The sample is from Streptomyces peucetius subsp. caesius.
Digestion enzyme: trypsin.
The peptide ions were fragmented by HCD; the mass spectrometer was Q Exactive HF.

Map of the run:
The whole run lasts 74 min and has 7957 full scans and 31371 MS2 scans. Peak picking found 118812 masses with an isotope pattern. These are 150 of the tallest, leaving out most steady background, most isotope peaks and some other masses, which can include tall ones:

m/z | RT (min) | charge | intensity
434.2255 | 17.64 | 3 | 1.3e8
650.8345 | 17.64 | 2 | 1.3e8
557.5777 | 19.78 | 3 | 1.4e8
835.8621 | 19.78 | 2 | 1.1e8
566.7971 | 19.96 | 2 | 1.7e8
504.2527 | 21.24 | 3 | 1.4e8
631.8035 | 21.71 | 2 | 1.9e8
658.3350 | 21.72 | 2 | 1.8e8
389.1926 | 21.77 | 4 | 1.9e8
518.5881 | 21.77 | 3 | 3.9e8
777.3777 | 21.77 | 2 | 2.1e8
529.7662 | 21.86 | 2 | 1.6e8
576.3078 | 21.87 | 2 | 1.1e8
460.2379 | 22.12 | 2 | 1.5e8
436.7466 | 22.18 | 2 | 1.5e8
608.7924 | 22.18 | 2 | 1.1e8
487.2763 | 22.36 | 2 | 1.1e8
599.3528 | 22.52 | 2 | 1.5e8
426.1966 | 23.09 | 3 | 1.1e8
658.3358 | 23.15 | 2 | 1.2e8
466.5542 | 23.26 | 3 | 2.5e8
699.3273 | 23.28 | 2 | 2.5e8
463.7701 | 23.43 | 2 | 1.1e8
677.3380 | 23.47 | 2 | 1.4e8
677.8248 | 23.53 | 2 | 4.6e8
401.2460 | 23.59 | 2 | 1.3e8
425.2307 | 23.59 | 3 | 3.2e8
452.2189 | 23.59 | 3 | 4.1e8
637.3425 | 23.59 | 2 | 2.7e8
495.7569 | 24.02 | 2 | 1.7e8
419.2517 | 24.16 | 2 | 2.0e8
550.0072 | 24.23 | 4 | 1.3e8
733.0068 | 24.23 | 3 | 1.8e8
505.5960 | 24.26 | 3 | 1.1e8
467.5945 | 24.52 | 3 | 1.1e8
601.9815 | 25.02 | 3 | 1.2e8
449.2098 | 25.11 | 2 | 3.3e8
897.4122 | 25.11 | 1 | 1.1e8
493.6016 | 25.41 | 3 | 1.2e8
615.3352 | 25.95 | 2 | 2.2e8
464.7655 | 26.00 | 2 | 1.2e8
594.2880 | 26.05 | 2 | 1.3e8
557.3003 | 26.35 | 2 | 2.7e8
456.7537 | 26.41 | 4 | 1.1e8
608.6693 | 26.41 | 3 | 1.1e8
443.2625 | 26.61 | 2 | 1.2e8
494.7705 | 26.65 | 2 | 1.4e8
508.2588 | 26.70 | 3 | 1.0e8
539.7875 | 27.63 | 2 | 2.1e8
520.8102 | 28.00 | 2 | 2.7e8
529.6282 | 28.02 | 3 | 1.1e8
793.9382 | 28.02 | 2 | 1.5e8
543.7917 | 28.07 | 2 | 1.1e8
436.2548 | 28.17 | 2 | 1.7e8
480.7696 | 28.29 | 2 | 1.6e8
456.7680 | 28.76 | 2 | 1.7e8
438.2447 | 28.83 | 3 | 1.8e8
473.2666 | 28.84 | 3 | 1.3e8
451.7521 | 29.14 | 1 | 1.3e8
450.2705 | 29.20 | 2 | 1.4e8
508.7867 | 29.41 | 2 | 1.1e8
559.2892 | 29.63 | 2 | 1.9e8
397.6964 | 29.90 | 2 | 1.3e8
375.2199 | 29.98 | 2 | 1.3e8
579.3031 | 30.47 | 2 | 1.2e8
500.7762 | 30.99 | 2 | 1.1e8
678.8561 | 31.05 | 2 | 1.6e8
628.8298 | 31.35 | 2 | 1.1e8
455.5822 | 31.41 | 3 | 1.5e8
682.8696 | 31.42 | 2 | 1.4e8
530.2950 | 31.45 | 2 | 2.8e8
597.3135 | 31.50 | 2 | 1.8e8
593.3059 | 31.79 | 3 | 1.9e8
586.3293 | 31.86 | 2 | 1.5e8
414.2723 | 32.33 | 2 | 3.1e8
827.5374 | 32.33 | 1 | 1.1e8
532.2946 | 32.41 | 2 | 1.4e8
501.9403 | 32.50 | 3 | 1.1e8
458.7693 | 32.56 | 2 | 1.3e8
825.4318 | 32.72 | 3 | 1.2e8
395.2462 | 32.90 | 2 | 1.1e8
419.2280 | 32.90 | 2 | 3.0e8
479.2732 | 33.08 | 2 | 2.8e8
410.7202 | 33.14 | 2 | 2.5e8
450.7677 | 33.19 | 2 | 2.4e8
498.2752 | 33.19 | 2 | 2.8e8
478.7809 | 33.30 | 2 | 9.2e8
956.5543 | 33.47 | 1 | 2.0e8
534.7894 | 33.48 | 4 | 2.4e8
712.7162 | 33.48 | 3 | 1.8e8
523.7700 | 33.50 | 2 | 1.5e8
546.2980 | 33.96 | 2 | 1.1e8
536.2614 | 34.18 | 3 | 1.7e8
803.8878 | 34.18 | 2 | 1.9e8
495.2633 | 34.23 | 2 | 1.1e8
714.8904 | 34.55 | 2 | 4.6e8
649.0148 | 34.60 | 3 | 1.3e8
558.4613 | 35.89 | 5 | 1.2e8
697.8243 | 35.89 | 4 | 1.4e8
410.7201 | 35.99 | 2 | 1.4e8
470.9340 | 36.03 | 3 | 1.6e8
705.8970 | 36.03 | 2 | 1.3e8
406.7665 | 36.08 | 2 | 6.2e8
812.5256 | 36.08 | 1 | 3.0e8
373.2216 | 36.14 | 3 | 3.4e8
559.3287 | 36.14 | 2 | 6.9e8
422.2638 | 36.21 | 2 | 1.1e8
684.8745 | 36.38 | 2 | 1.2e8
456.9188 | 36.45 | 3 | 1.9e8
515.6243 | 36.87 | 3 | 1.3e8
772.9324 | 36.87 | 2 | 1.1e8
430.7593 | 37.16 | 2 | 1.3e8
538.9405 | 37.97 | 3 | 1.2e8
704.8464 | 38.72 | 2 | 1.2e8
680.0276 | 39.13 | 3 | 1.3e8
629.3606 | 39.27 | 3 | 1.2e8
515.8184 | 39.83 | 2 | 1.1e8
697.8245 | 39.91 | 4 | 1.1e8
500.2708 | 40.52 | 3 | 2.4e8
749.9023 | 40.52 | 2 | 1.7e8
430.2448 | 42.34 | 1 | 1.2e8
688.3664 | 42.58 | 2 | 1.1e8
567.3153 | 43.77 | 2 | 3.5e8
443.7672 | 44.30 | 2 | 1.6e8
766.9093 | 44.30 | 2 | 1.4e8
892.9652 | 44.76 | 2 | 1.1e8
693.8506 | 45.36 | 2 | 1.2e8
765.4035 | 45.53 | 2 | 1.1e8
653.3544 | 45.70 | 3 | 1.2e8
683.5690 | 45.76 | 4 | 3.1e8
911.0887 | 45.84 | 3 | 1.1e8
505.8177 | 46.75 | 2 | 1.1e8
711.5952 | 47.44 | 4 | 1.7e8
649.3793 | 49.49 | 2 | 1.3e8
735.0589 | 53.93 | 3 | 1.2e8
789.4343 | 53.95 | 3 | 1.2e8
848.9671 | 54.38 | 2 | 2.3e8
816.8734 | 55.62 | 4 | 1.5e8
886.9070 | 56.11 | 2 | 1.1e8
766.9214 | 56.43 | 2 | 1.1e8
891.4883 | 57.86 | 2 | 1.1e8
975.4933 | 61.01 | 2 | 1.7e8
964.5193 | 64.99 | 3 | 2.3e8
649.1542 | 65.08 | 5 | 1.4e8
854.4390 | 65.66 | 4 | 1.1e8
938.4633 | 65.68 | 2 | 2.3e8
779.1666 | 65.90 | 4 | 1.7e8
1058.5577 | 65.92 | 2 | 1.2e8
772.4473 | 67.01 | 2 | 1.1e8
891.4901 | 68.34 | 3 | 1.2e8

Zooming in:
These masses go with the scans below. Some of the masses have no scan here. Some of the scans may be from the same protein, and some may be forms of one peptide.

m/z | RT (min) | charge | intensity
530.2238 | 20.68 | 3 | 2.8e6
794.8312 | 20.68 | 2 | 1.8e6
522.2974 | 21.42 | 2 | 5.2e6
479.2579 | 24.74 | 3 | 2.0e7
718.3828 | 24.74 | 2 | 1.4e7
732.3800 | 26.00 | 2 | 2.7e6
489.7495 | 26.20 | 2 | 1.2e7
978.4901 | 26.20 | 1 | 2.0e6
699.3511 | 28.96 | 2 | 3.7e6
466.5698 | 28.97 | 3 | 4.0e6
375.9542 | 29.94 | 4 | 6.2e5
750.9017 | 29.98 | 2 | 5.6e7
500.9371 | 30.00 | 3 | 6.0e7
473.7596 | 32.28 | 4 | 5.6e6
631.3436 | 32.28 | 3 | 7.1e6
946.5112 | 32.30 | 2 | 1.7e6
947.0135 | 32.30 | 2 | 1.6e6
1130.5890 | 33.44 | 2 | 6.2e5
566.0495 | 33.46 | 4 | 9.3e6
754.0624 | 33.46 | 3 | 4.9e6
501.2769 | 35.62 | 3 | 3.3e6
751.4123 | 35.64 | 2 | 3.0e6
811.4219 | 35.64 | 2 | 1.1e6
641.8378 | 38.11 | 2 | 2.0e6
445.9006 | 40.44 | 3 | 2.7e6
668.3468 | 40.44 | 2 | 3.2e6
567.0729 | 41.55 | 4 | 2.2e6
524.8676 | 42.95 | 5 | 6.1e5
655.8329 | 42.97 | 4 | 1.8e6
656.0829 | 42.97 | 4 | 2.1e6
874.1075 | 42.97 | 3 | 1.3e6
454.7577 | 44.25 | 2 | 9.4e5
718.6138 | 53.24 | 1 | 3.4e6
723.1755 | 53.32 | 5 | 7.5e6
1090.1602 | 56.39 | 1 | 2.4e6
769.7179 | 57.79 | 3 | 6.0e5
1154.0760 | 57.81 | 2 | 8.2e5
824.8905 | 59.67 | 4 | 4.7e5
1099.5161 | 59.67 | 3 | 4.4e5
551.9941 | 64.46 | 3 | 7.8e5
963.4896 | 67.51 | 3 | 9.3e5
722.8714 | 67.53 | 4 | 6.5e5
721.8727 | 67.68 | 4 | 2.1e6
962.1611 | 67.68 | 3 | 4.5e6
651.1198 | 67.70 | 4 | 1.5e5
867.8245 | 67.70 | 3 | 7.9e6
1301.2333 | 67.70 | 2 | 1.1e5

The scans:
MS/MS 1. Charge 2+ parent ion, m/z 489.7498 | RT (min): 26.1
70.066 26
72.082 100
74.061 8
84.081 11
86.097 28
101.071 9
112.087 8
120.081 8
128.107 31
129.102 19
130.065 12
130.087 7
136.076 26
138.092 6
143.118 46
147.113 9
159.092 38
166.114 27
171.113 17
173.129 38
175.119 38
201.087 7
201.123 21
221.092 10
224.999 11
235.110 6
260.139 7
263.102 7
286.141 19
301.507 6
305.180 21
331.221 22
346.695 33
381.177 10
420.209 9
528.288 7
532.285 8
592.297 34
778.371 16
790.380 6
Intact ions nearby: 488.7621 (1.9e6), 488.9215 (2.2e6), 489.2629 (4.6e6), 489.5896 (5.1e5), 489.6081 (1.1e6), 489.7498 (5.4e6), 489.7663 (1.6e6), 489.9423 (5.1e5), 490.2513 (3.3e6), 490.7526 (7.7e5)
Ions assigned: 147.113 (y1+); 305.180 (y3+); 420.209 (y4+); 592.297 (y6+); 778.371 (y7+); 201.123 (b2+); 129.102 (y1-H2O+); 130.087 (y1-NH3+); 381.177 (y7-NH3++); 173.129 (a2+); 72.082 (imm. V); 74.061 (imm. T); 84.081 (imm. K-NH3); 159.092 (imm. W)
ID: VTWTADGTK
Est. probability: 99%
From: YcnI family protein (OGH68_18250, A0ABY6I8G4)

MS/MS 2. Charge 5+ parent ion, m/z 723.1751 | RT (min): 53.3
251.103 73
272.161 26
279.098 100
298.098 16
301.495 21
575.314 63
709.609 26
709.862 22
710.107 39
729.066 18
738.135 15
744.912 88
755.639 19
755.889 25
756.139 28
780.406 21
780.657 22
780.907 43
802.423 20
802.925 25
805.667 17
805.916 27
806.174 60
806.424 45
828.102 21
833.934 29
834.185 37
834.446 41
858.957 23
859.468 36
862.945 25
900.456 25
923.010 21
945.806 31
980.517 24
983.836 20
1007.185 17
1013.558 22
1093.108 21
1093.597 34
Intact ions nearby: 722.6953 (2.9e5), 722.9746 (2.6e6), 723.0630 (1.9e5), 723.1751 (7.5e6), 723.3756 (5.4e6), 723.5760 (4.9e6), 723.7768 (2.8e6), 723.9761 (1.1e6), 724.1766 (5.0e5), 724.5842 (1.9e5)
Ions assigned: nothing assigned
ID: no peptide assigned

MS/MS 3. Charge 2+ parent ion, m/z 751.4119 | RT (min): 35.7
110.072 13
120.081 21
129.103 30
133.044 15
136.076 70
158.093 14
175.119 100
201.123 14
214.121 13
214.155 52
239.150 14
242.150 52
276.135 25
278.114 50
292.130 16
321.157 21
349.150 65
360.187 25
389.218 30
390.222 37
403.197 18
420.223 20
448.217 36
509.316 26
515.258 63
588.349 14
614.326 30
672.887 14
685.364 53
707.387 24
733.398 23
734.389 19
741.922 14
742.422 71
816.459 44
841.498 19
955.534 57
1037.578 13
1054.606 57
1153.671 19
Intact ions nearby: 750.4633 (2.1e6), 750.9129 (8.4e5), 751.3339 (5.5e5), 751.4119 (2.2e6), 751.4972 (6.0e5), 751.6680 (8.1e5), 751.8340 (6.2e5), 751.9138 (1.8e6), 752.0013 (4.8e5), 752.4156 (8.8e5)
Ions assigned: 175.119 (y1+); 515.258 (y4+); 614.326 (y5+); 742.422 (y6+); 841.498 (y7+); 955.534 (y8+); 1054.606 (y9+); 1153.671 (y10+); 278.114 (b3+); 349.150 (b4+); 448.217 (b5+); 158.093 (y1-NH3+); 1037.578 (y9-NH3+); 321.157 (a4+); 420.223 (a5+); 214.121 (VN internal); 292.130 (GYA internal); 136.076 (imm. Y)
ID: GGYAVVNVKVPNER
Est. probability: 99%
From: YcnI family protein (OGH68_18250, A0ABY6I8G4)

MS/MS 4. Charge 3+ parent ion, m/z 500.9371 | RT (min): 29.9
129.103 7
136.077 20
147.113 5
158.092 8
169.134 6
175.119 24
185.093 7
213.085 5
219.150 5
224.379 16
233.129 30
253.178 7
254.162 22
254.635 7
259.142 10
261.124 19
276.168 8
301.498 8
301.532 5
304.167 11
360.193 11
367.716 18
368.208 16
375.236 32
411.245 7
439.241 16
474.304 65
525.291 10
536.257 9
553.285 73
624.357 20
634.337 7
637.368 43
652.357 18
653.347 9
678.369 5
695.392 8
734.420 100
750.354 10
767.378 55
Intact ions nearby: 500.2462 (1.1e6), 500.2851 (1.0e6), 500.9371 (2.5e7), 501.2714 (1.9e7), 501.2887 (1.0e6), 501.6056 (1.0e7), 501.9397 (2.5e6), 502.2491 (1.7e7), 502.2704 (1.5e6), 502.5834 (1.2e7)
Ions assigned: 175.119 (y1+); 276.168 (y2+); 375.236 (y3+); 474.304 (y4+); 637.368 (y5+); 734.420 (y6+); 367.716 (y6++); 254.162 (b2+); 368.208 (b3+); 439.241 (b4+); 553.285 (b5+); 652.357 (b6+); 767.378 (b7+); 158.092 (y1-NH3+); 259.142 (y2-NH3+); 536.257 (b5-NH3+); 634.337 (b6-H2O+); 750.354 (b7-NH3+); 411.245 (a4+); 525.291 (a5+); 624.357 (a6+); 185.093 (DP-CO internal); 213.085 (DP internal); 233.129 (PY-CO internal); 261.124 (PY internal); 360.193 (PYV internal); 136.077 (imm. Y)
ID: RPNANVDPYVVTR
Est. probability: 99%

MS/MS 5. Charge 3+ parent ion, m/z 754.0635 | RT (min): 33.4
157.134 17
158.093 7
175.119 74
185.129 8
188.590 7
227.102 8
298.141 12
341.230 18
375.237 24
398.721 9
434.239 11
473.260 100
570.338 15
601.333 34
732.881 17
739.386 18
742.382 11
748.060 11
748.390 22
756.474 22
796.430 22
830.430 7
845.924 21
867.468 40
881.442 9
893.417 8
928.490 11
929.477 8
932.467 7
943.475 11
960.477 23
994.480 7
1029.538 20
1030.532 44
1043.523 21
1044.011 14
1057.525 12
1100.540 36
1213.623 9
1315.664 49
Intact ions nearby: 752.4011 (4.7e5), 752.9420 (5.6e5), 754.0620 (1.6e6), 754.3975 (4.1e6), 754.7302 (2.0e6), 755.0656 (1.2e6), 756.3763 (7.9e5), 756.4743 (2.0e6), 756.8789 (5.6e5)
Ions assigned: 175.119 (y1+); 375.237 (y3+); 601.333 (y5+); 473.260 (y8++); 732.881 (y13++); 845.924 (y15++); 881.442 (y16++); 960.477 (y18++); 185.129 (b2+); 341.230 (b3+); 570.338 (b6+); 796.430 (b8+); 398.721 (b8++); 867.468 (b9+); 434.239 (b9++); 1030.532 (b10+); 1315.664 (b13+); 830.430 (b16++); 943.475 (b18++); 1043.523 (b20++); 158.093 (y1-NH3+); 928.490 (y8-NH3+); 1100.540 (y10-NH3+); 1213.623 (y11-NH3+); 157.134 (a2+); 748.060 (prec-H2O+++); 748.390 (prec-NH3+++); 227.102 (PE internal); 298.141 (APE internal)
ID: ALRGTAPEAYIGDSTRPETVR
Est. probability: 99%

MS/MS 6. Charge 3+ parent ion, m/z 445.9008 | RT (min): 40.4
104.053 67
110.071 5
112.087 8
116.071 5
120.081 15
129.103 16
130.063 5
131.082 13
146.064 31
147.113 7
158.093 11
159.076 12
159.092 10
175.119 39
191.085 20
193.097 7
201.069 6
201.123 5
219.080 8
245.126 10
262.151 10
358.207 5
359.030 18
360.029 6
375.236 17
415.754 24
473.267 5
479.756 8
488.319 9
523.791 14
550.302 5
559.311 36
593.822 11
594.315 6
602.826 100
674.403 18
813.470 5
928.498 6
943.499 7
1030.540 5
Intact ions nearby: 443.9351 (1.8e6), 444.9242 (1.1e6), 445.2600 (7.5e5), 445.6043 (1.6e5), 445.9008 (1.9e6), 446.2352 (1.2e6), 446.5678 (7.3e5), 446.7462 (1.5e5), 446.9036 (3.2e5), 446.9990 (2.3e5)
Ions assigned: 175.119 (y1+); 262.151 (y2+); 375.236 (y3+); 488.319 (y4+); 674.403 (y5+); 415.754 (y6++); 473.267 (y7++); 523.791 (y8++); 559.311 (y9++); 602.826 (y10++); 219.080 (b2+); 158.093 (y1-NH3+); 245.126 (y2-NH3+); 358.207 (y3-NH3+); 813.470 (y6-NH3+); 928.498 (y7-NH3+); 550.302 (y9-H2O++); 593.822 (y10-H2O++); 594.315 (y10-NH3++); 201.069 (b2-H2O+); 191.085 (a2+); 131.082 (SA-CO internal); 159.076 (SA internal); 201.123 (LS internal); 104.053 (imm. M); 112.087 (imm. R-NH3); 159.092 (imm. W)
ID: MSATDRWILSR
Est. probability: 99%

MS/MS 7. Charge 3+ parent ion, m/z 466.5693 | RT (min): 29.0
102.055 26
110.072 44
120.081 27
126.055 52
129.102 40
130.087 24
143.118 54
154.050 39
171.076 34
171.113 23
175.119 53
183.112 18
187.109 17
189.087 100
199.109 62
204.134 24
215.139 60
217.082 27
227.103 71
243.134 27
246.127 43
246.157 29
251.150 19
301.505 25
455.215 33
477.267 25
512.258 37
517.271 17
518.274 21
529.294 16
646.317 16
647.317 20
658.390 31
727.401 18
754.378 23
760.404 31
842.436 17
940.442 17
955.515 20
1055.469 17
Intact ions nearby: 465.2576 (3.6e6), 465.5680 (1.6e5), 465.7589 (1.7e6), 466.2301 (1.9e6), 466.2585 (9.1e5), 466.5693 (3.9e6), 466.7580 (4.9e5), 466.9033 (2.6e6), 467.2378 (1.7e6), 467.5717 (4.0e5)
Ions assigned: 204.134 (y2+); 477.267 (y5+); 842.436 (y8+); 955.515 (y9+); 217.082 (b2+); 129.102 (y1-H2O+); 130.087 (y1-NH3+); 187.109 (y2-NH3+); 647.317 (y12-NH3++); 189.087 (a2+); 455.215 (PEID internal); 102.055 (imm. E); 110.072 (imm. H)
ID: SEPEIDIHTTAGK
Est. probability: 99%

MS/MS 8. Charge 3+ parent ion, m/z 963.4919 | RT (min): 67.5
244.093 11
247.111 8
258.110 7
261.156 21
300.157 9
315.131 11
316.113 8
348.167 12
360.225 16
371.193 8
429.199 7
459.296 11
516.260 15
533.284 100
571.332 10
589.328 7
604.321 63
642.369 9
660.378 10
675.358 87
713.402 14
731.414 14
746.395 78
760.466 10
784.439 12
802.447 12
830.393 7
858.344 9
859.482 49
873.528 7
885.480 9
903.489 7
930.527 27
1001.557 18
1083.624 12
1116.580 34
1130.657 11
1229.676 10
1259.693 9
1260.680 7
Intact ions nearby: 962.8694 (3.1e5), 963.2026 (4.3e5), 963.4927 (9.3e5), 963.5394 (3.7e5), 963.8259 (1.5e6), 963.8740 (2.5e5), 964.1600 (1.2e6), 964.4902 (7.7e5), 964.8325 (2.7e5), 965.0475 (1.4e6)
Ions assigned: 533.284 (y4+); 604.321 (y5+); 675.358 (y6+); 746.395 (y7+); 859.482 (y8+); 930.527 (y9+); 1001.557 (y10+); 1116.580 (y11+); 1229.676 (y12+); 589.328 (b6+); 660.378 (b7+); 731.414 (b8+); 802.447 (b9+); 903.489 (b10+); 348.167 (y2-NH3+); 516.260 (y4-NH3+); 571.332 (b6-H2O+); 642.369 (b7-H2O+); 713.402 (b8-H2O+); 784.439 (b9-H2O+); 885.480 (b10-H2O+); 244.093 (QD internal); 258.110 (DAA internal); 300.157 (DAI internal); 315.131 (QDA internal); 371.193 (AIDA internal)
ID: AVIGTFAAATQQDAQDAIDAALAAAPAW(+3.99)R
Est. probability: 85%

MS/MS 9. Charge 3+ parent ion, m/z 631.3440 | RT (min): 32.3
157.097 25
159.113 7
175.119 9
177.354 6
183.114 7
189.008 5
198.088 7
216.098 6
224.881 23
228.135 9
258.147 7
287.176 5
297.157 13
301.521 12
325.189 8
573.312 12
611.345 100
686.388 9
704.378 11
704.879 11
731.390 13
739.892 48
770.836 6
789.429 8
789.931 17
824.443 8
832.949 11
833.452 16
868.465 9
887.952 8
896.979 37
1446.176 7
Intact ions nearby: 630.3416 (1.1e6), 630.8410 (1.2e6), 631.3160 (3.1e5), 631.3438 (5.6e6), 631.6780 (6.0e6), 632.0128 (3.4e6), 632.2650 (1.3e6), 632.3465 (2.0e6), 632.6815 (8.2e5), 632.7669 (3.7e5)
Ions assigned: 175.119 (y1+); 573.312 (y5+); 686.388 (y6+); 611.345 (y10++); 704.378 (y12++); 739.892 (y13++); 789.429 (y14++); 832.949 (y15++); 868.465 (y16++); 896.979 (y17++); 157.097 (b2+); 228.135 (b3+); 731.390 (y13-NH3++); 297.157 (b4-H2O+); 198.088 (GAS-H2O internal); 216.098 (GAS internal); 258.147 (ASV internal); 704.879 (y12++ isotope); 833.452 (y15++ isotope)
ID: VGASVAADHREILGINNR
Est. probability: 99%

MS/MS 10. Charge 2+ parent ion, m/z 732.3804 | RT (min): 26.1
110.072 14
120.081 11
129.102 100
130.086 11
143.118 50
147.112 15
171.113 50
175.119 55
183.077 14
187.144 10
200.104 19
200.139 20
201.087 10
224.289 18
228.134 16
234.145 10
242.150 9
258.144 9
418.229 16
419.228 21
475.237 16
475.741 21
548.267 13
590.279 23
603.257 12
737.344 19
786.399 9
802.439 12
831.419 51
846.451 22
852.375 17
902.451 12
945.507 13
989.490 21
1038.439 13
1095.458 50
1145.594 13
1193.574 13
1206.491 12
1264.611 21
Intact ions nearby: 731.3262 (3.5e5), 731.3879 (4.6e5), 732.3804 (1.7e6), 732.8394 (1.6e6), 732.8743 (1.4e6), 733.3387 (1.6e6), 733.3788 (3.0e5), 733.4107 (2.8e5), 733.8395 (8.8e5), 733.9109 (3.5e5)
Ions assigned: 147.112 (y1+); 234.145 (y2+); 419.228 (y4+); 548.267 (y5+); 831.419 (y8+); 902.451 (y9+); 989.490 (y10+); 1193.574 (y12+); 1264.611 (y13+); 200.139 (b2+); 129.102 (y1-H2O+); 130.086 (y1-NH3+); 120.081 (imm. F)
ID: AKAGFSAPSVEGQSK
Est. probability: 99%
Probable second peptide in the scan: AVAQGGEDFGDAAEK/2 at m/z 732.84, with 171.113 (b2+); 242.150 (b3+); 418.229 (y4+); 590.279 (y6+); 737.344 (y7+); 852.375 (y8+); 1038.439 (y10+); 1095.458 (y11+)

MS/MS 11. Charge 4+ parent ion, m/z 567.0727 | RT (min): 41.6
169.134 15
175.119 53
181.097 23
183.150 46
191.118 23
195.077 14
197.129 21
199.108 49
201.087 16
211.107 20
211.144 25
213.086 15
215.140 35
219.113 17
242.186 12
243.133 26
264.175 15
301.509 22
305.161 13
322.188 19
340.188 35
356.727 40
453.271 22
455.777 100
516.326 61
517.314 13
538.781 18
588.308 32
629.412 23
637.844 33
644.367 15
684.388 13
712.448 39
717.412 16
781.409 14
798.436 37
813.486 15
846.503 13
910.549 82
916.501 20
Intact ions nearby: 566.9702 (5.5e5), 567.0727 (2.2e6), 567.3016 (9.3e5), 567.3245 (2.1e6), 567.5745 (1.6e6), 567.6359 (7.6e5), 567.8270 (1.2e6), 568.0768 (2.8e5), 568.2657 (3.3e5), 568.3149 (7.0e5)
Ions assigned: nothing assigned
ID: unidentified

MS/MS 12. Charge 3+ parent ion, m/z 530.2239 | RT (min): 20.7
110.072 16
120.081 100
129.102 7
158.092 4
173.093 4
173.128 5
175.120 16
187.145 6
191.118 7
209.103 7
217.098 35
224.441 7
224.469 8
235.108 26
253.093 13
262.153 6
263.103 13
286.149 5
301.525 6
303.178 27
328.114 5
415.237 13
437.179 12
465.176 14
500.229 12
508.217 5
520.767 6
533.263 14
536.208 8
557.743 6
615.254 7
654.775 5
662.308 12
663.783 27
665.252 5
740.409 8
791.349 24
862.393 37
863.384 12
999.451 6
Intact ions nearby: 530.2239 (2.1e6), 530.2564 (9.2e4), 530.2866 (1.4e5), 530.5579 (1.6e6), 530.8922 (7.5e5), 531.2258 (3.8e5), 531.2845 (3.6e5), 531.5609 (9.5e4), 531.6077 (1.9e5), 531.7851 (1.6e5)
Ions assigned: 175.120 (y1+); 303.178 (y2+); 533.263 (y4+); 662.308 (y5+); 791.349 (y6+); 862.393 (y7+); 999.451 (y8+); 500.229 (y8++); 557.743 (y9++); 615.254 (y10++); 663.783 (y11++); 263.103 (b2+); 158.092 (y1-NH3+); 286.149 (y2-NH3+); 654.775 (y11-H2O++); 235.108 (a2+); 209.103 (HA internal); 253.093 (DH internal); 328.114 (DPD internal); 465.176 (PDDH internal); 536.208 (PDDHA internal); 665.252 (PDDHAE internal); 110.072 (imm. H); 120.081 (imm. F)
ID: FDPDDHAEETEQR
Est. probability: 99%

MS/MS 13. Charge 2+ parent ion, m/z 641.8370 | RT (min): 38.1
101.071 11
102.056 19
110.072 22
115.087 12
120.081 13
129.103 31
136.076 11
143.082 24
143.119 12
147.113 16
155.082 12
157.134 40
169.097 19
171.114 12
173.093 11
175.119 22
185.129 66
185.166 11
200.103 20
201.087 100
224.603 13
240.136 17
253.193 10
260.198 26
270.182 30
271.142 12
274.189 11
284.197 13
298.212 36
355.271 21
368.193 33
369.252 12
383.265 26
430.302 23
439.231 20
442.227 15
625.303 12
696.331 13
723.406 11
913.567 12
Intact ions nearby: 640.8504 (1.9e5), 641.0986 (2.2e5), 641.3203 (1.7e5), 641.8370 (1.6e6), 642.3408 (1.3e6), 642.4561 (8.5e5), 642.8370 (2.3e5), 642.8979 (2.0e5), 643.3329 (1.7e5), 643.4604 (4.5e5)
Ions assigned: 185.129 (b2+); 298.212 (b3+); 369.252 (b4+); 723.406 (b8+); 201.087 (y2-H2O+); 157.134 (a2+); 240.136 (PAA internal); 271.142 (AAQ internal); 368.193 (PAAQ internal); 439.231 (PAAQA internal); 101.071 (imm. Q); 102.056 (imm. E)
ID: ALIAGEPAAQAAEA
Est. probability: 90%

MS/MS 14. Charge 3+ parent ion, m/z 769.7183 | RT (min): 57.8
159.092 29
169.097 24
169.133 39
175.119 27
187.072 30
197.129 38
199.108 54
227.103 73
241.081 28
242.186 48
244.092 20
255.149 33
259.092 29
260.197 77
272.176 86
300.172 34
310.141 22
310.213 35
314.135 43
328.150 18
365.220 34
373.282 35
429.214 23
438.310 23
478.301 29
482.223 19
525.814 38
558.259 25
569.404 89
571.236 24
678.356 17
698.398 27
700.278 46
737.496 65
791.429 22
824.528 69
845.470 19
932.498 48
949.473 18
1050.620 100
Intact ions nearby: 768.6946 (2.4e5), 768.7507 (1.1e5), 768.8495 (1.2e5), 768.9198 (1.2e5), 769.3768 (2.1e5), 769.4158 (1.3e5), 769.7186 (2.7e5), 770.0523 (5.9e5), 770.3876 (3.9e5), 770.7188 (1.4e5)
Ions assigned: 260.197 (y2+); 373.282 (y3+); 569.404 (y5+); 737.496 (y7+); 824.528 (y8+); 1050.620 (y10+); 525.814 (y10++); 300.172 (b2+); 429.214 (b3+); 558.259 (b4+); 242.186 (y2-H2O+); 272.176 (a2+); 169.097 (PA internal); 169.133 (PV-CO internal); 187.072 (EG internal); 197.129 (PV internal); 199.108 (PT internal); 227.103 (EP internal); 241.081 (EE-H2O internal); 244.092 (EGG internal); 259.092 (EE internal); 310.141 (EPT-H2O internal); 310.213 (PVL internal); 314.135 (PES internal); 328.150 (EPT internal); 365.220 (PAPV internal); 438.310 (PVLK internal); 478.301 (PAPVL internal); 482.223 (PESPA internal); 571.236 (PTEGGE internal); 159.092 (imm. W)
ID: WIEEPTEGGEEPESPAPVLKL
Est. probability: 90%
From: YcnI family protein (OGH68_18250, A0ABY6I8G4)

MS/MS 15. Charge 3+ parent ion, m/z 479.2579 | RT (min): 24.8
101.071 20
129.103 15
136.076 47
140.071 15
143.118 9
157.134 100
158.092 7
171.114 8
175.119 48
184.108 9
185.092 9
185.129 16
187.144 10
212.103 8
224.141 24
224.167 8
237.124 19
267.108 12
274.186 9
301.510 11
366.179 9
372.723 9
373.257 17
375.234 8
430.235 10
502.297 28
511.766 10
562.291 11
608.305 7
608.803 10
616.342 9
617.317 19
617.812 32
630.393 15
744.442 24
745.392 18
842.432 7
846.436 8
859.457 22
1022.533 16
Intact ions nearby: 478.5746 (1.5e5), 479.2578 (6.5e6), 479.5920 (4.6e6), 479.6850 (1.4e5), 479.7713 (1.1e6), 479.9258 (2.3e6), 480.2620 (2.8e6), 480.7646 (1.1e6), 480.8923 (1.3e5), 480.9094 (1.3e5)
Ions assigned: 175.119 (y1+); 274.186 (y2+); 373.257 (y3+); 502.297 (y4+); 630.393 (y5+); 744.442 (y6+); 372.723 (y6++); 859.457 (y7+); 430.235 (y7++); 1022.533 (y8+); 511.766 (y8++); 562.291 (y9++); 185.129 (b2+); 158.092 (y1-NH3+); 842.432 (y7-NH3+); 617.317 (y10-H2O++); 617.812 (y10-NH3++); 157.134 (a2+); 101.071 (imm. Q); 136.076 (imm. Y)
ID: AIQTYDNKEVVR
Est. probability: 98%
From: YcnI family protein (OGH68_18250, A0ABY6I8G4)

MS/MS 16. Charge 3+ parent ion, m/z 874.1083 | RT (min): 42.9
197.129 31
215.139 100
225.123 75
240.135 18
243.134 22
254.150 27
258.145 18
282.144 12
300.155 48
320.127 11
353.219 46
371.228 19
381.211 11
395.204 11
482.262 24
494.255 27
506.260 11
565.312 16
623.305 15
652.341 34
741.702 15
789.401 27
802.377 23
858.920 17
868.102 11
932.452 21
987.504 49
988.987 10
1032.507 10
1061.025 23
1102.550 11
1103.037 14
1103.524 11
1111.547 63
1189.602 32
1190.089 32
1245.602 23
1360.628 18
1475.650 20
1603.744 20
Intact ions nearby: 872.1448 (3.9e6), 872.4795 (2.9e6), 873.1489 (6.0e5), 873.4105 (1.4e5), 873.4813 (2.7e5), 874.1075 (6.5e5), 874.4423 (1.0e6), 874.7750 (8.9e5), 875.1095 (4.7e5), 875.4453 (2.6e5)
Ions assigned: 565.312 (y4+); 652.341 (y5+); 789.401 (y6+); 395.204 (y6++); 987.504 (y8+); 494.255 (y8++); 1245.602 (y11+); 623.305 (y11++); 1360.628 (y12+); 1475.650 (y13+); 1603.744 (y14+); 802.377 (y14++); 858.920 (y15++); 932.452 (y16++); 988.987 (y17++); 1032.507 (y18++); 1061.025 (y19++); 1111.547 (y20++); 1189.602 (y22++); 243.134 (b2+); 300.155 (b3+); 1102.550 (y20-H2O++); 1103.037 (y20-NH3++); 225.123 (b2-H2O+); 282.144 (b3-H2O+); 381.211 (b4-H2O+); 482.262 (b5-H2O+); 215.139 (a2+); 868.102 (prec-H2O+++); 240.135 (GVT-H2O internal); 258.145 (GVT internal); 371.228 (LGVT internal)
ID: ELGVTGSLFIKDDSGNPTHSFKDR
Est. probability: 99%

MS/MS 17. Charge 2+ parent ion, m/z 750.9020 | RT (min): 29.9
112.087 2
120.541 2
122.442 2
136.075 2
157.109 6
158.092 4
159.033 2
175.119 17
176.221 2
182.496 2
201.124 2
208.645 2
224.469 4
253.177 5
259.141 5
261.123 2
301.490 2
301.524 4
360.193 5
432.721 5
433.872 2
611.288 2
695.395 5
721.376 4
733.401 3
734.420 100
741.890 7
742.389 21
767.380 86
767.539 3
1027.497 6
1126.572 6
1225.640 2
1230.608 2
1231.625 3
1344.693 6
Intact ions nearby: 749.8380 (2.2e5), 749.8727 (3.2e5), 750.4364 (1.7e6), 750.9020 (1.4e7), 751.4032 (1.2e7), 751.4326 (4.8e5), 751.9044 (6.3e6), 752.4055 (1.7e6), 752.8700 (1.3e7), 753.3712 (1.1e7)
The same neutral mass as scan 4, in a different charge state and at about the same time. Shared peaks include scan 4's b7+, y1+ and y6+.
Ions assigned: 175.119 (y1+); 734.420 (y6+); 1344.693 (y12+); 767.380 (b7+); 432.721 (b8++); 1027.497 (b9+); 1126.572 (b10+); 1225.640 (b11+); 157.109 (y1-H2O+); 158.092 (y1-NH3+); 259.141 (y2-NH3+); 1230.608 (y11-NH3+); 741.890 (prec-H2O++); 742.389 (prec-NH3++); 201.124 (VT internal); 261.123 (PY internal); 360.193 (PYV internal); 112.087 (imm. R-NH3); 136.075 (imm. Y)
ID: RPNANVDPYVVTR
Est. probability: 99%

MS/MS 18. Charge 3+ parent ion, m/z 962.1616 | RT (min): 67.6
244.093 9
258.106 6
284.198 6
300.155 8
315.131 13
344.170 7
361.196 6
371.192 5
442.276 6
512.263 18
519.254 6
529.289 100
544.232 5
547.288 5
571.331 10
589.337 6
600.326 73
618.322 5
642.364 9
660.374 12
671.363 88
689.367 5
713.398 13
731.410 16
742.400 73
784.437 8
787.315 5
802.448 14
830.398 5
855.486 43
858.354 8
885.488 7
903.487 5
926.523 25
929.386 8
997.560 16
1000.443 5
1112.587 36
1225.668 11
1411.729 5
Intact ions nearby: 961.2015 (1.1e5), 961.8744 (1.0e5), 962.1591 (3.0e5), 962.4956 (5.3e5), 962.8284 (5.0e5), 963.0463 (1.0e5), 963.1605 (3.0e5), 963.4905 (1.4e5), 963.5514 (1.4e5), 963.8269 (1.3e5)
Against scan 8, the neutral mass is about 3.99 Da lighter. The peaks in common include that scan's b6+, b7+, b8+, b9+ and b10+. Shifted by that mass: that scan's y4+ to 529.289, y5+ to 600.326, y6+ to 671.363, y7+ to 742.400, y8+ to 855.486.
Ions assigned: 361.196 (y2+); 529.289 (y4+); 600.326 (y5+); 671.363 (y6+); 742.400 (y7+); 855.486 (y8+); 926.523 (y9+); 997.560 (y10+); 1112.587 (y11+); 1225.668 (y12+); 1411.729 (y14+); 284.198 (b3+); 589.337 (b6+); 660.374 (b7+); 731.410 (b8+); 802.448 (b9+); 903.487 (b10+); 344.170 (y2-NH3+); 512.263 (y4-NH3+); 571.331 (b6-H2O+); 642.364 (b7-H2O+); 713.398 (b8-H2O+); 784.437 (b9-H2O+); 885.488 (b10-H2O+); 244.093 (QD internal); 258.106 (DAA internal); 300.155 (DAI internal); 315.131 (QDA internal); 371.192 (AIDA internal)
ID: AVIGTFAAATQQDAQDAIDAALAAAPAWR
Est. probability: 99%

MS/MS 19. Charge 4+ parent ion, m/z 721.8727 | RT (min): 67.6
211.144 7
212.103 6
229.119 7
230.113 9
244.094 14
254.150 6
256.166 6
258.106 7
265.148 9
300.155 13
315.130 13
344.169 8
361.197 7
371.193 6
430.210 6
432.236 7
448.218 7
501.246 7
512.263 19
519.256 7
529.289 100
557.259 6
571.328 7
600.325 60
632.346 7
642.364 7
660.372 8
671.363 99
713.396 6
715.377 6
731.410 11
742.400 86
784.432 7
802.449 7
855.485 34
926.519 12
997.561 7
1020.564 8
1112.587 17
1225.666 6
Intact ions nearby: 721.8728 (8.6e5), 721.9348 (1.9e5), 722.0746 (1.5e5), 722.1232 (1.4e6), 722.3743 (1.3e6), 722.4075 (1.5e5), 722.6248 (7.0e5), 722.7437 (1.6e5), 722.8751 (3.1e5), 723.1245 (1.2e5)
Same neutral mass as scan 18, in a different charge state and at about the same time. Shared peaks include scan 18's y5+, y6+, y7+, y8+, y9+, y10+, y11+ and y12+.
Ions assigned: 361.197 (y2+); 432.236 (y3+); 529.289 (y4+); 265.148 (y4++); 600.325 (y5+); 671.363 (y6+); 742.400 (y7+); 855.485 (y8+); 926.519 (y9+); 997.561 (y10+); 1112.587 (y11+); 1225.666 (y12+); 660.372 (b7+); 731.410 (b8+); 802.449 (b9+); 344.169 (y2-NH3+); 512.263 (y4-NH3+); 571.328 (b6-H2O+); 642.364 (b7-H2O+); 713.396 (b8-H2O+); 784.432 (b9-H2O+); 212.103 (TQ-H2O internal); 229.119 (ID internal); 230.113 (TQ internal); 244.094 (QD internal); 256.166 (AAL internal); 300.155 (DAI internal); 315.130 (QDA internal); 371.193 (AIDA internal)
ID: AVIGTFAAATQQDAQDAIDAALAAAPAWR
Est. probability: 99%

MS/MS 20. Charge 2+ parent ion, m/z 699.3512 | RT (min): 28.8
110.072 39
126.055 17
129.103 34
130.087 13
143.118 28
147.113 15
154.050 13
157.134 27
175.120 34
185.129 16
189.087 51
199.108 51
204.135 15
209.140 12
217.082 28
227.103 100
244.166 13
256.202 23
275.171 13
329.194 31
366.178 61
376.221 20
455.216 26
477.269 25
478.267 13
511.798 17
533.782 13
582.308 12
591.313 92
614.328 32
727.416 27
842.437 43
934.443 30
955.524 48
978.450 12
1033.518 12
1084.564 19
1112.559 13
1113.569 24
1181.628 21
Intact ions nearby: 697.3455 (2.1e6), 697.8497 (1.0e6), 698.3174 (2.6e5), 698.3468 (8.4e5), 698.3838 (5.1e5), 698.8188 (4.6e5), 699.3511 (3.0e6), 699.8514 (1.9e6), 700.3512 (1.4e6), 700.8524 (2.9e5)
Same neutral mass as scan 7, at another charge and at about the same time. Recurring here: that scan's b2+, y2+, y5+, y8+ and y9+.
Ions assigned: 147.113 (y1+); 204.135 (y2+); 275.171 (y3+); 376.221 (y4+); 477.269 (y5+); 614.328 (y6+); 727.416 (y7+); 842.437 (y8+); 955.524 (y9+); 478.267 (y9++); 1084.564 (y10+); 1181.628 (y11+); 591.313 (y11++); 217.082 (b2+); 129.103 (y1-H2O+); 130.087 (y1-NH3+); 533.782 (y10-H2O++); 582.308 (y11-H2O++); 189.087 (a2+); 199.108 (EP-CO internal); 227.103 (EP internal); 366.178 (DIH internal); 455.216 (PEID internal); 110.072 (imm. H)
ID: SEPEIDIHTTAGK
Est. probability: 99%

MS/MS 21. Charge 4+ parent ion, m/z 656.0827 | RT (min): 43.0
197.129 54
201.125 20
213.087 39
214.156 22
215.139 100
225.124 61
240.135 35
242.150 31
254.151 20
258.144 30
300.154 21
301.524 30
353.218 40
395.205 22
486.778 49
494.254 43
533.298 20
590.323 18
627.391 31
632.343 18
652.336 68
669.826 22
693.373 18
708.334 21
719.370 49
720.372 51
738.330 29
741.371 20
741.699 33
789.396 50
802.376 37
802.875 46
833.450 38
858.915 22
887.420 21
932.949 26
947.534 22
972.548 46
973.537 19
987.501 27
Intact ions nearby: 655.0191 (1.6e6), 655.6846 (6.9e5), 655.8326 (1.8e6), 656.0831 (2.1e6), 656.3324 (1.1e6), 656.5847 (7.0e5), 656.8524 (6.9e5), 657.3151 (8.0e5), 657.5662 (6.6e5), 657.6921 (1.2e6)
Ions assigned: 652.336 (y5+); 789.396 (y6+); 395.205 (y6++); 987.501 (y8+); 494.254 (y8++); 738.330 (y13++); 802.376 (y14++); 858.915 (y15++); 741.371 (y20+++); 300.154 (b3+); 225.124 (b2-H2O+); 215.139 (a2+); 240.135 (GVT-H2O internal); 258.144 (GVT internal); 741.699 (y20+++ isotope); 802.875 (y14++ isotope)
ID: ELGVTGSLFIKDDSGNPTHSFKDR via the M+1 peak
Est. probability: 90%

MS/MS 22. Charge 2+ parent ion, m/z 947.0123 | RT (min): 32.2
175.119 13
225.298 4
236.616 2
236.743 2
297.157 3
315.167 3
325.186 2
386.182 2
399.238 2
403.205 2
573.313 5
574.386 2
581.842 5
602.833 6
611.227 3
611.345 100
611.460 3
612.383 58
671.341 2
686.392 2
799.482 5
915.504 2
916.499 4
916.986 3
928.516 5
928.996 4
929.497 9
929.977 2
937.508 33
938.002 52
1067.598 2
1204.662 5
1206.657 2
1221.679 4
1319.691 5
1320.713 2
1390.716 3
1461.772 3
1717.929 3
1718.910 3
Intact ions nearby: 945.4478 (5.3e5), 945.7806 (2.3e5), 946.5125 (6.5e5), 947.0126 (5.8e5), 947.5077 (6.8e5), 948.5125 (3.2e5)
Ions assigned: 175.119 (y1+); 403.205 (y3+); 573.313 (y5+); 686.392 (y6+); 799.482 (y7+); 928.516 (y8+); 1221.679 (y10+); 611.345 (y10++); 315.167 (b4+); 671.341 (b8+); 1319.691 (b13+); 1717.929 (b17+); 386.182 (y3-NH3+); 1067.598 (y9-NH3+); 1204.662 (y10-NH3+); 602.833 (y10-NH3++); 1390.716 (y12-NH3+); 1461.772 (y13-NH3+); 1718.910 (y16-NH3+); 297.157 (b4-H2O+); 937.508 (prec-H2O++); 938.002 (prec-NH3++); 399.238 (REI internal)
ID: VGASVAADHREILGINNR via the M+1 peak
Est. probability: 90%

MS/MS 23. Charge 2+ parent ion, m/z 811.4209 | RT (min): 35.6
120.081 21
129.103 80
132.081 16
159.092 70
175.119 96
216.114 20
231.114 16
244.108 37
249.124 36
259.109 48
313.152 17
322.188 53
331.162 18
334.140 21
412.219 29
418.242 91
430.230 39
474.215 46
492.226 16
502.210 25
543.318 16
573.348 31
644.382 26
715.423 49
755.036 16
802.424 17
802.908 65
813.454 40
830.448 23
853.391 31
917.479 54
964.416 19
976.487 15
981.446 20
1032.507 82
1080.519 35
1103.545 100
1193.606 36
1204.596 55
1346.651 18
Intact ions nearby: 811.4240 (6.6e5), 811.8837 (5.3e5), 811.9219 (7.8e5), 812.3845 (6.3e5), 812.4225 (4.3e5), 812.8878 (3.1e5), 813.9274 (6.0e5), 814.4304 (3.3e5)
Ions assigned: 175.119 (y1+); 418.242 (y4+); 976.487 (b10+); 1204.596 (b12+); 802.908 (prec-NH3++); 120.081 (imm. F)
ID: RFASGAGSIELDAATR
Est. probability: 90%

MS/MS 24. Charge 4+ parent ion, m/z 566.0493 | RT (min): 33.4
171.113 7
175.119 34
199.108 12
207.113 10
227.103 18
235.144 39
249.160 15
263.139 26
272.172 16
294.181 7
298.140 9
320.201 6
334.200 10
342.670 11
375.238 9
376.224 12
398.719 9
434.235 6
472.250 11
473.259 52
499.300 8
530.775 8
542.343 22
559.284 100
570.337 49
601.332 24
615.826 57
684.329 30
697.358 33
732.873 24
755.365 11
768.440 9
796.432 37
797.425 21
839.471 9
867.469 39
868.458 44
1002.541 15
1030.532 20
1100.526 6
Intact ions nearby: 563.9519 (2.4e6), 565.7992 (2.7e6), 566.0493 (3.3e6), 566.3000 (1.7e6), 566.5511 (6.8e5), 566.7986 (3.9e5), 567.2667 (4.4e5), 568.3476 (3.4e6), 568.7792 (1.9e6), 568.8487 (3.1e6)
Ions assigned: 175.119 (y1+); 375.238 (y3+); 601.332 (y5+); 473.259 (y8++); 530.775 (y9++); 559.284 (y10++); 615.826 (y11++); 697.358 (y12++); 732.873 (y13++); 499.300 (b5+); 570.337 (b6+); 334.200 (b7++); 796.432 (b8+); 398.719 (b8++); 867.469 (b9+); 434.235 (b9++); 1030.532 (b10+); 1100.526 (y10-NH3+); 542.343 (a6+); 768.440 (a8+); 839.471 (a9+); 1002.541 (a10+); 171.113 (IG internal); 199.108 (PE-CO internal); 227.103 (PE internal); 298.140 (APE internal)
ID: ALRGTAPEAYIGDSTRPETVR via the M+1 peak
Est. probability: 99%

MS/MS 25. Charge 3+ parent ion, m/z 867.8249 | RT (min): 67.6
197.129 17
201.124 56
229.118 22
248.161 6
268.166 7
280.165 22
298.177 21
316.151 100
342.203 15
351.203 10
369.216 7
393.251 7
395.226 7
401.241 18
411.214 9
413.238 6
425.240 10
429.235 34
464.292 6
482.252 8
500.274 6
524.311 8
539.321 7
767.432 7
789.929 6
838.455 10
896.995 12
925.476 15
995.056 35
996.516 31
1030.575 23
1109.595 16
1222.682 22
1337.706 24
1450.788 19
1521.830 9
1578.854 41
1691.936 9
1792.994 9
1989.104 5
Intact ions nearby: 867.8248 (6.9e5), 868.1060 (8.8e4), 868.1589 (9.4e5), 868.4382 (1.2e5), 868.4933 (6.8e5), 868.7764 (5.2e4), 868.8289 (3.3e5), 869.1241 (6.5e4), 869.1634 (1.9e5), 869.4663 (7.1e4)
Ions assigned: 248.161 (y2+); 395.226 (y3+); 925.476 (y8+); 996.516 (y9+); 1109.595 (y10+); 1222.682 (y11+); 1337.706 (y12+); 1450.788 (y13+); 1521.830 (y14+); 1578.854 (y15+); 789.929 (y15++); 1691.936 (y16+); 1792.994 (y17+); 896.995 (y17++); 1989.104 (y19+); 995.056 (y19++); 1030.575 (y20++); 201.124 (b2+); 316.151 (b3+); 429.235 (b4+); 411.214 (y7-NH3++); 524.311 (b5-H2O+); 401.241 (a4+); 197.129 (PV internal); 229.118 (DL internal); 268.166 (APV internal); 280.165 (PVT-H2O internal); 298.177 (PVT internal); 342.203 (DLI internal); 369.216 (APVT internal); 413.238 (DLIA internal); 539.321 (PVTIGA internal)
ID: TVDLIAPVTIGALDLIASGRTEFTK
Est. probability: 99%

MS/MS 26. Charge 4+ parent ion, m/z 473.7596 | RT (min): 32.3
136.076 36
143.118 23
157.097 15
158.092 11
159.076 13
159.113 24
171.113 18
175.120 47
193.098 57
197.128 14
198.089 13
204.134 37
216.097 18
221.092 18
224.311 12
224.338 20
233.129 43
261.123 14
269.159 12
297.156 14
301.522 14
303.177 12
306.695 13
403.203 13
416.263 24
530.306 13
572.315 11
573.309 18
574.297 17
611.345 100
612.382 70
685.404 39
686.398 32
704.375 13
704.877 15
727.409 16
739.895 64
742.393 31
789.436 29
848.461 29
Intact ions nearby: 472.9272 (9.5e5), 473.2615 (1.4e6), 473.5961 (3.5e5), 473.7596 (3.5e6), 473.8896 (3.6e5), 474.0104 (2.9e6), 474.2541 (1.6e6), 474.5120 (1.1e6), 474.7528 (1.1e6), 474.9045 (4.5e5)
Same neutral mass as scan 9, at another charge and at about the same time. Shared peaks include scan 9's b2+, y1+, y5+, y6+, y10++, y12++, y13++ and y14++.
Ions assigned: 175.120 (y1+); 403.203 (y3+); 573.309 (y5+); 686.398 (y6+); 611.345 (y10++); 704.375 (y12++); 739.895 (y13++); 789.436 (y14++); 157.097 (b2+); 158.092 (y1-NH3+); 297.156 (b4-H2O+); 198.089 (GAS-H2O internal); 216.097 (GAS internal); 704.877 (y12++ isotope)
ID: VGASVAADHREILGINNR
Est. probability: 99%

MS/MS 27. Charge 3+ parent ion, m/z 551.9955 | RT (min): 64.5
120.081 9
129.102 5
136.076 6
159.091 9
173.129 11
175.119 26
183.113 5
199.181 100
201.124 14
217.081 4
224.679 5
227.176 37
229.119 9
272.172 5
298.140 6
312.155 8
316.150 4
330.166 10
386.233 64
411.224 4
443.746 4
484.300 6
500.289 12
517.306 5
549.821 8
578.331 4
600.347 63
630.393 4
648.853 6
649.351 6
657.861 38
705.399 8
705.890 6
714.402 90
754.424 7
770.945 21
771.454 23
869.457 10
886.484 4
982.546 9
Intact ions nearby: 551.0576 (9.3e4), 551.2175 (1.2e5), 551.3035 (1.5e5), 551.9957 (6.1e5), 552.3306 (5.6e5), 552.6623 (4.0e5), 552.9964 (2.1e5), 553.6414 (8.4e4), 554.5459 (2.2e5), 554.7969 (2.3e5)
Ions assigned: 175.119 (y1+); 771.454 (y7+); 386.233 (y7++); 886.484 (y8+); 443.746 (y8++); 500.289 (y9++); 549.821 (y10++); 600.347 (y11++); 657.861 (y12++); 714.402 (y13++); 770.945 (y14++); 227.176 (b2+); 484.300 (y4-NH3+); 869.457 (y8-NH3+); 982.546 (y9-NH3+); 648.853 (y12-H2O++); 649.351 (y12-NH3++); 705.399 (y13-H2O++); 705.890 (y13-NH3++); 199.181 (a2+); 173.129 (TV-CO internal); 183.113 (TV-H2O internal); 201.124 (TV internal); 217.081 (DT internal); 229.119 (LD internal); 298.140 (DTV-H2O internal); 312.155 (LDT-H2O internal); 316.150 (DTV internal); 330.166 (LDT internal)
ID: LLLDTVLDAAQGLRR
Est. probability: 99%
From: NYN domain-containing protein (OGH68_09375, A0ABY6I452)

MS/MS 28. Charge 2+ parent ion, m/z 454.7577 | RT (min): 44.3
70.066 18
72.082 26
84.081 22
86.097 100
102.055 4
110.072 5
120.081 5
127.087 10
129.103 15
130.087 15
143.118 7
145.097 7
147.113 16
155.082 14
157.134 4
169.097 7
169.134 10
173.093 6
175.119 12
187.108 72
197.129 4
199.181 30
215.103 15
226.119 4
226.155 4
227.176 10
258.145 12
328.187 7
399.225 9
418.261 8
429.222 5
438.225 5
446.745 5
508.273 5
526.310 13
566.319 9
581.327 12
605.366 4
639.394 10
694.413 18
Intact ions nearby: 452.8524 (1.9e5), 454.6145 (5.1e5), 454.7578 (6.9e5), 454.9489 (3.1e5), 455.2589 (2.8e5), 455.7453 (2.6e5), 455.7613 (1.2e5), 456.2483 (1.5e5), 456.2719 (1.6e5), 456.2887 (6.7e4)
Ions assigned: 147.113 (y1+); 187.108 (b2+); 129.103 (y1-H2O+); 130.087 (y1-NH3+); 258.145 (y2-H2O+); 169.097 (b2-H2O+); 72.082 (imm. V); 84.081 (imm. K-NH3); 86.097 (imm. L/I); 102.055 (imm. E); 120.081 (imm. F)
ID: SVLFVSEK
Est. probability: 30%
From: DUF3320 domain-containing protein (OGH68_30445, A0ABY6IEC8), if the peptide is right

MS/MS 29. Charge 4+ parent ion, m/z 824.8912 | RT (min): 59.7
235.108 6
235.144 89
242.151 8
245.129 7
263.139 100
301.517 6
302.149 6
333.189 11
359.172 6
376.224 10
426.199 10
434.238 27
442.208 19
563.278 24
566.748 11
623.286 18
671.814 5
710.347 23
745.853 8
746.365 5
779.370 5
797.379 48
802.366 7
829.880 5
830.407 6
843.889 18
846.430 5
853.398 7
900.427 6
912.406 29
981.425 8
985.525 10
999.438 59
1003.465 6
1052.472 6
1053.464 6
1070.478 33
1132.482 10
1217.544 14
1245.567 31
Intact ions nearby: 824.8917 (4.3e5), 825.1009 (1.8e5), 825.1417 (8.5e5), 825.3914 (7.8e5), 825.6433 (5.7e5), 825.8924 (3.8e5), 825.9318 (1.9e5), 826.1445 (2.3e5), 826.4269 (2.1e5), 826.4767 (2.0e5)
Ions assigned: 333.189 (y3+); 434.238 (y4+); 563.278 (y5+); 710.347 (y6+); 797.379 (y7+); 912.406 (y8+); 999.438 (y9+); 1070.478 (y10+); 1217.544 (y11+); 263.139 (b2+); 376.224 (b3+); 779.370 (y7-H2O+); 981.425 (y9-H2O+); 1052.472 (y10-H2O+); 829.880 (y16-H2O++); 245.129 (b2-H2O+); 235.144 (a2+); 235.108 (SF internal); 302.149 (PFG internal); 359.172 (PFGG internal); 426.199 (PGGVD internal)
ID: YVIPGGVDAHTHMELPFGGTFASDSFETGTR
Est. probability: 90%

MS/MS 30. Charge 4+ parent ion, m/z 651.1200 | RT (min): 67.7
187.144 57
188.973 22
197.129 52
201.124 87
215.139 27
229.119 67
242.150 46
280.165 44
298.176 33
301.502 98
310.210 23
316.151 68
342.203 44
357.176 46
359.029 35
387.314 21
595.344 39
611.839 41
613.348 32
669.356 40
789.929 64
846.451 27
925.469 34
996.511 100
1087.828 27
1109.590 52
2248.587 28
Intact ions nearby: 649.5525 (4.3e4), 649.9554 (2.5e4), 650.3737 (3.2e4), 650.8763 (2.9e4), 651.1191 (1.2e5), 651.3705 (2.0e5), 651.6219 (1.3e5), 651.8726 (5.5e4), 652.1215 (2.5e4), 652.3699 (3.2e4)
The same neutral mass as scan 25, at another charge and at about the same time. Recurring here: scan 25's b2+, b3+, y8+, y9+, y10+ and y15++.
Ions assigned: 925.469 (y8+); 996.511 (y9+); 1109.590 (y10+); 611.839 (y11++); 669.356 (y12++); 789.929 (y15++); 201.124 (b2+); 316.151 (b3+); 613.348 (b6+); 595.344 (b6-H2O+); 187.144 (TI-CO internal); 197.129 (PV internal); 215.139 (TI internal); 229.119 (DL internal); 242.150 (IGA internal); 280.165 (PVT-H2O internal); 298.176 (PVT internal); 342.203 (DLI internal); 357.176 (GALD internal)
ID: TVDLIAPVTIGALDLIASGRTEFTK
Est. probability: 90%

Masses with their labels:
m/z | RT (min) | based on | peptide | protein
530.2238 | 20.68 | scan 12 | FDPDDHAEETEQR | -
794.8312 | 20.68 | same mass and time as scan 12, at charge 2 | FDPDDHAEETEQR | -
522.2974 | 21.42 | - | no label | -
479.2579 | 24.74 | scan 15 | AIQTYDNKEVVR | YcnI family protein (A0ABY6I8G4)
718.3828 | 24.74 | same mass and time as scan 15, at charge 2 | AIQTYDNKEVVR | YcnI family protein (A0ABY6I8G4)
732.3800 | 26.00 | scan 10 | AKAGFSAPSVEGQSK | -
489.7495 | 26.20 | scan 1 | VTWTADGTK | YcnI family protein (A0ABY6I8G4)
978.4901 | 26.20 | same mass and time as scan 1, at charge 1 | VTWTADGTK | YcnI family protein (A0ABY6I8G4)
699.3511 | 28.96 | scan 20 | SEPEIDIHTTAGK | -
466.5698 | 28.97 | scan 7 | SEPEIDIHTTAGK | -
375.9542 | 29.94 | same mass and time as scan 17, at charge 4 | RPNANVDPYVVTR | -
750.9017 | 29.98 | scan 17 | RPNANVDPYVVTR | -
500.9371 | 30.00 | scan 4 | RPNANVDPYVVTR | -
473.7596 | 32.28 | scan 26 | VGASVAADHREILGINNR | -
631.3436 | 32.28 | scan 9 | VGASVAADHREILGINNR | -
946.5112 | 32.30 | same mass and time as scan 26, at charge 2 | VGASVAADHREILGINNR | -
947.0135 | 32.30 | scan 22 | VGASVAADHREILGINNR via the M+1 peak | -
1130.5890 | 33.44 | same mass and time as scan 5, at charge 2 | ALRGTAPEAYIGDSTRPETVR | -
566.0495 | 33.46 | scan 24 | ALRGTAPEAYIGDSTRPETVR via the M+1 peak | -
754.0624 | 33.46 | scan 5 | ALRGTAPEAYIGDSTRPETVR | -
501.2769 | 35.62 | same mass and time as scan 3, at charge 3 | GGYAVVNVKVPNER | YcnI family protein (A0ABY6I8G4)
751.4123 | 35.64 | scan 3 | GGYAVVNVKVPNER | YcnI family protein (A0ABY6I8G4)
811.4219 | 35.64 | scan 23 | RFASGAGSIELDAATR | -
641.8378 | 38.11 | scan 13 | ALIAGEPAAQAAEA | -
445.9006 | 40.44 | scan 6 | MSATDRWILSR | -
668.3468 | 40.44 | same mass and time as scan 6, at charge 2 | MSATDRWILSR | -
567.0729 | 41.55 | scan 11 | no label | -
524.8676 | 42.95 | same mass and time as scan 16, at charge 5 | ELGVTGSLFIKDDSGNPTHSFKDR | -
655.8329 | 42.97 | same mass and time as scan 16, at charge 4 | ELGVTGSLFIKDDSGNPTHSFKDR | -
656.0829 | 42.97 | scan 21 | ELGVTGSLFIKDDSGNPTHSFKDR via the M+1 peak | -
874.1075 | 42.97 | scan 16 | ELGVTGSLFIKDDSGNPTHSFKDR | -
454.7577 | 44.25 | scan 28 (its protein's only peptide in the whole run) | SVLFVSEK (only a guess) | DUF3320 domain-containing protein (A0ABY6IEC8), if the peptide is right (rests on one peptide)
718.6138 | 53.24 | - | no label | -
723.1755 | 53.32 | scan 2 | no label | -
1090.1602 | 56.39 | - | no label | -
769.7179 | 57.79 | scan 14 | WIEEPTEGGEEPESPAPVLKL | YcnI family protein (A0ABY6I8G4)
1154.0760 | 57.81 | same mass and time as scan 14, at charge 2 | WIEEPTEGGEEPESPAPVLKL | YcnI family protein (A0ABY6I8G4)
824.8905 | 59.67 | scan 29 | YVIPGGVDAHTHMELPFGGTFASDSFETGTR | -
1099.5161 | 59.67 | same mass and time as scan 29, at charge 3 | YVIPGGVDAHTHMELPFGGTFASDSFETGTR | -
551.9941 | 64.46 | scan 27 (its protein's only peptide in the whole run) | LLLDTVLDAAQGLRR | NYN domain-containing protein (A0ABY6I452) (rests on one peptide)
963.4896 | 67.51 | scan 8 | AVIGTFAAATQQDAQDAIDAALAAAPAW(+3.99)R | -
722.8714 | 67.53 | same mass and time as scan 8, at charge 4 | AVIGTFAAATQQDAQDAIDAALAAAPAW(+3.99)R | -
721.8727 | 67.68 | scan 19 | AVIGTFAAATQQDAQDAIDAALAAAPAWR | -
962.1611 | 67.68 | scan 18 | AVIGTFAAATQQDAQDAIDAALAAAPAWR | -
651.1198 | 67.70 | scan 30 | TVDLIAPVTIGALDLIASGRTEFTK | -
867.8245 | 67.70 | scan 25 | TVDLIAPVTIGALDLIASGRTEFTK | -
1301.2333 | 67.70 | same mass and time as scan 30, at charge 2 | TVDLIAPVTIGALDLIASGRTEFTK | -

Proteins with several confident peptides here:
- Scans 1, 3, 14 and 15: 4 peptides of YcnI family protein (OGH68_18250, A0ABY6I8G4). These scans cover residues 39-52, 108-116 and 143-175 of its 247 residues.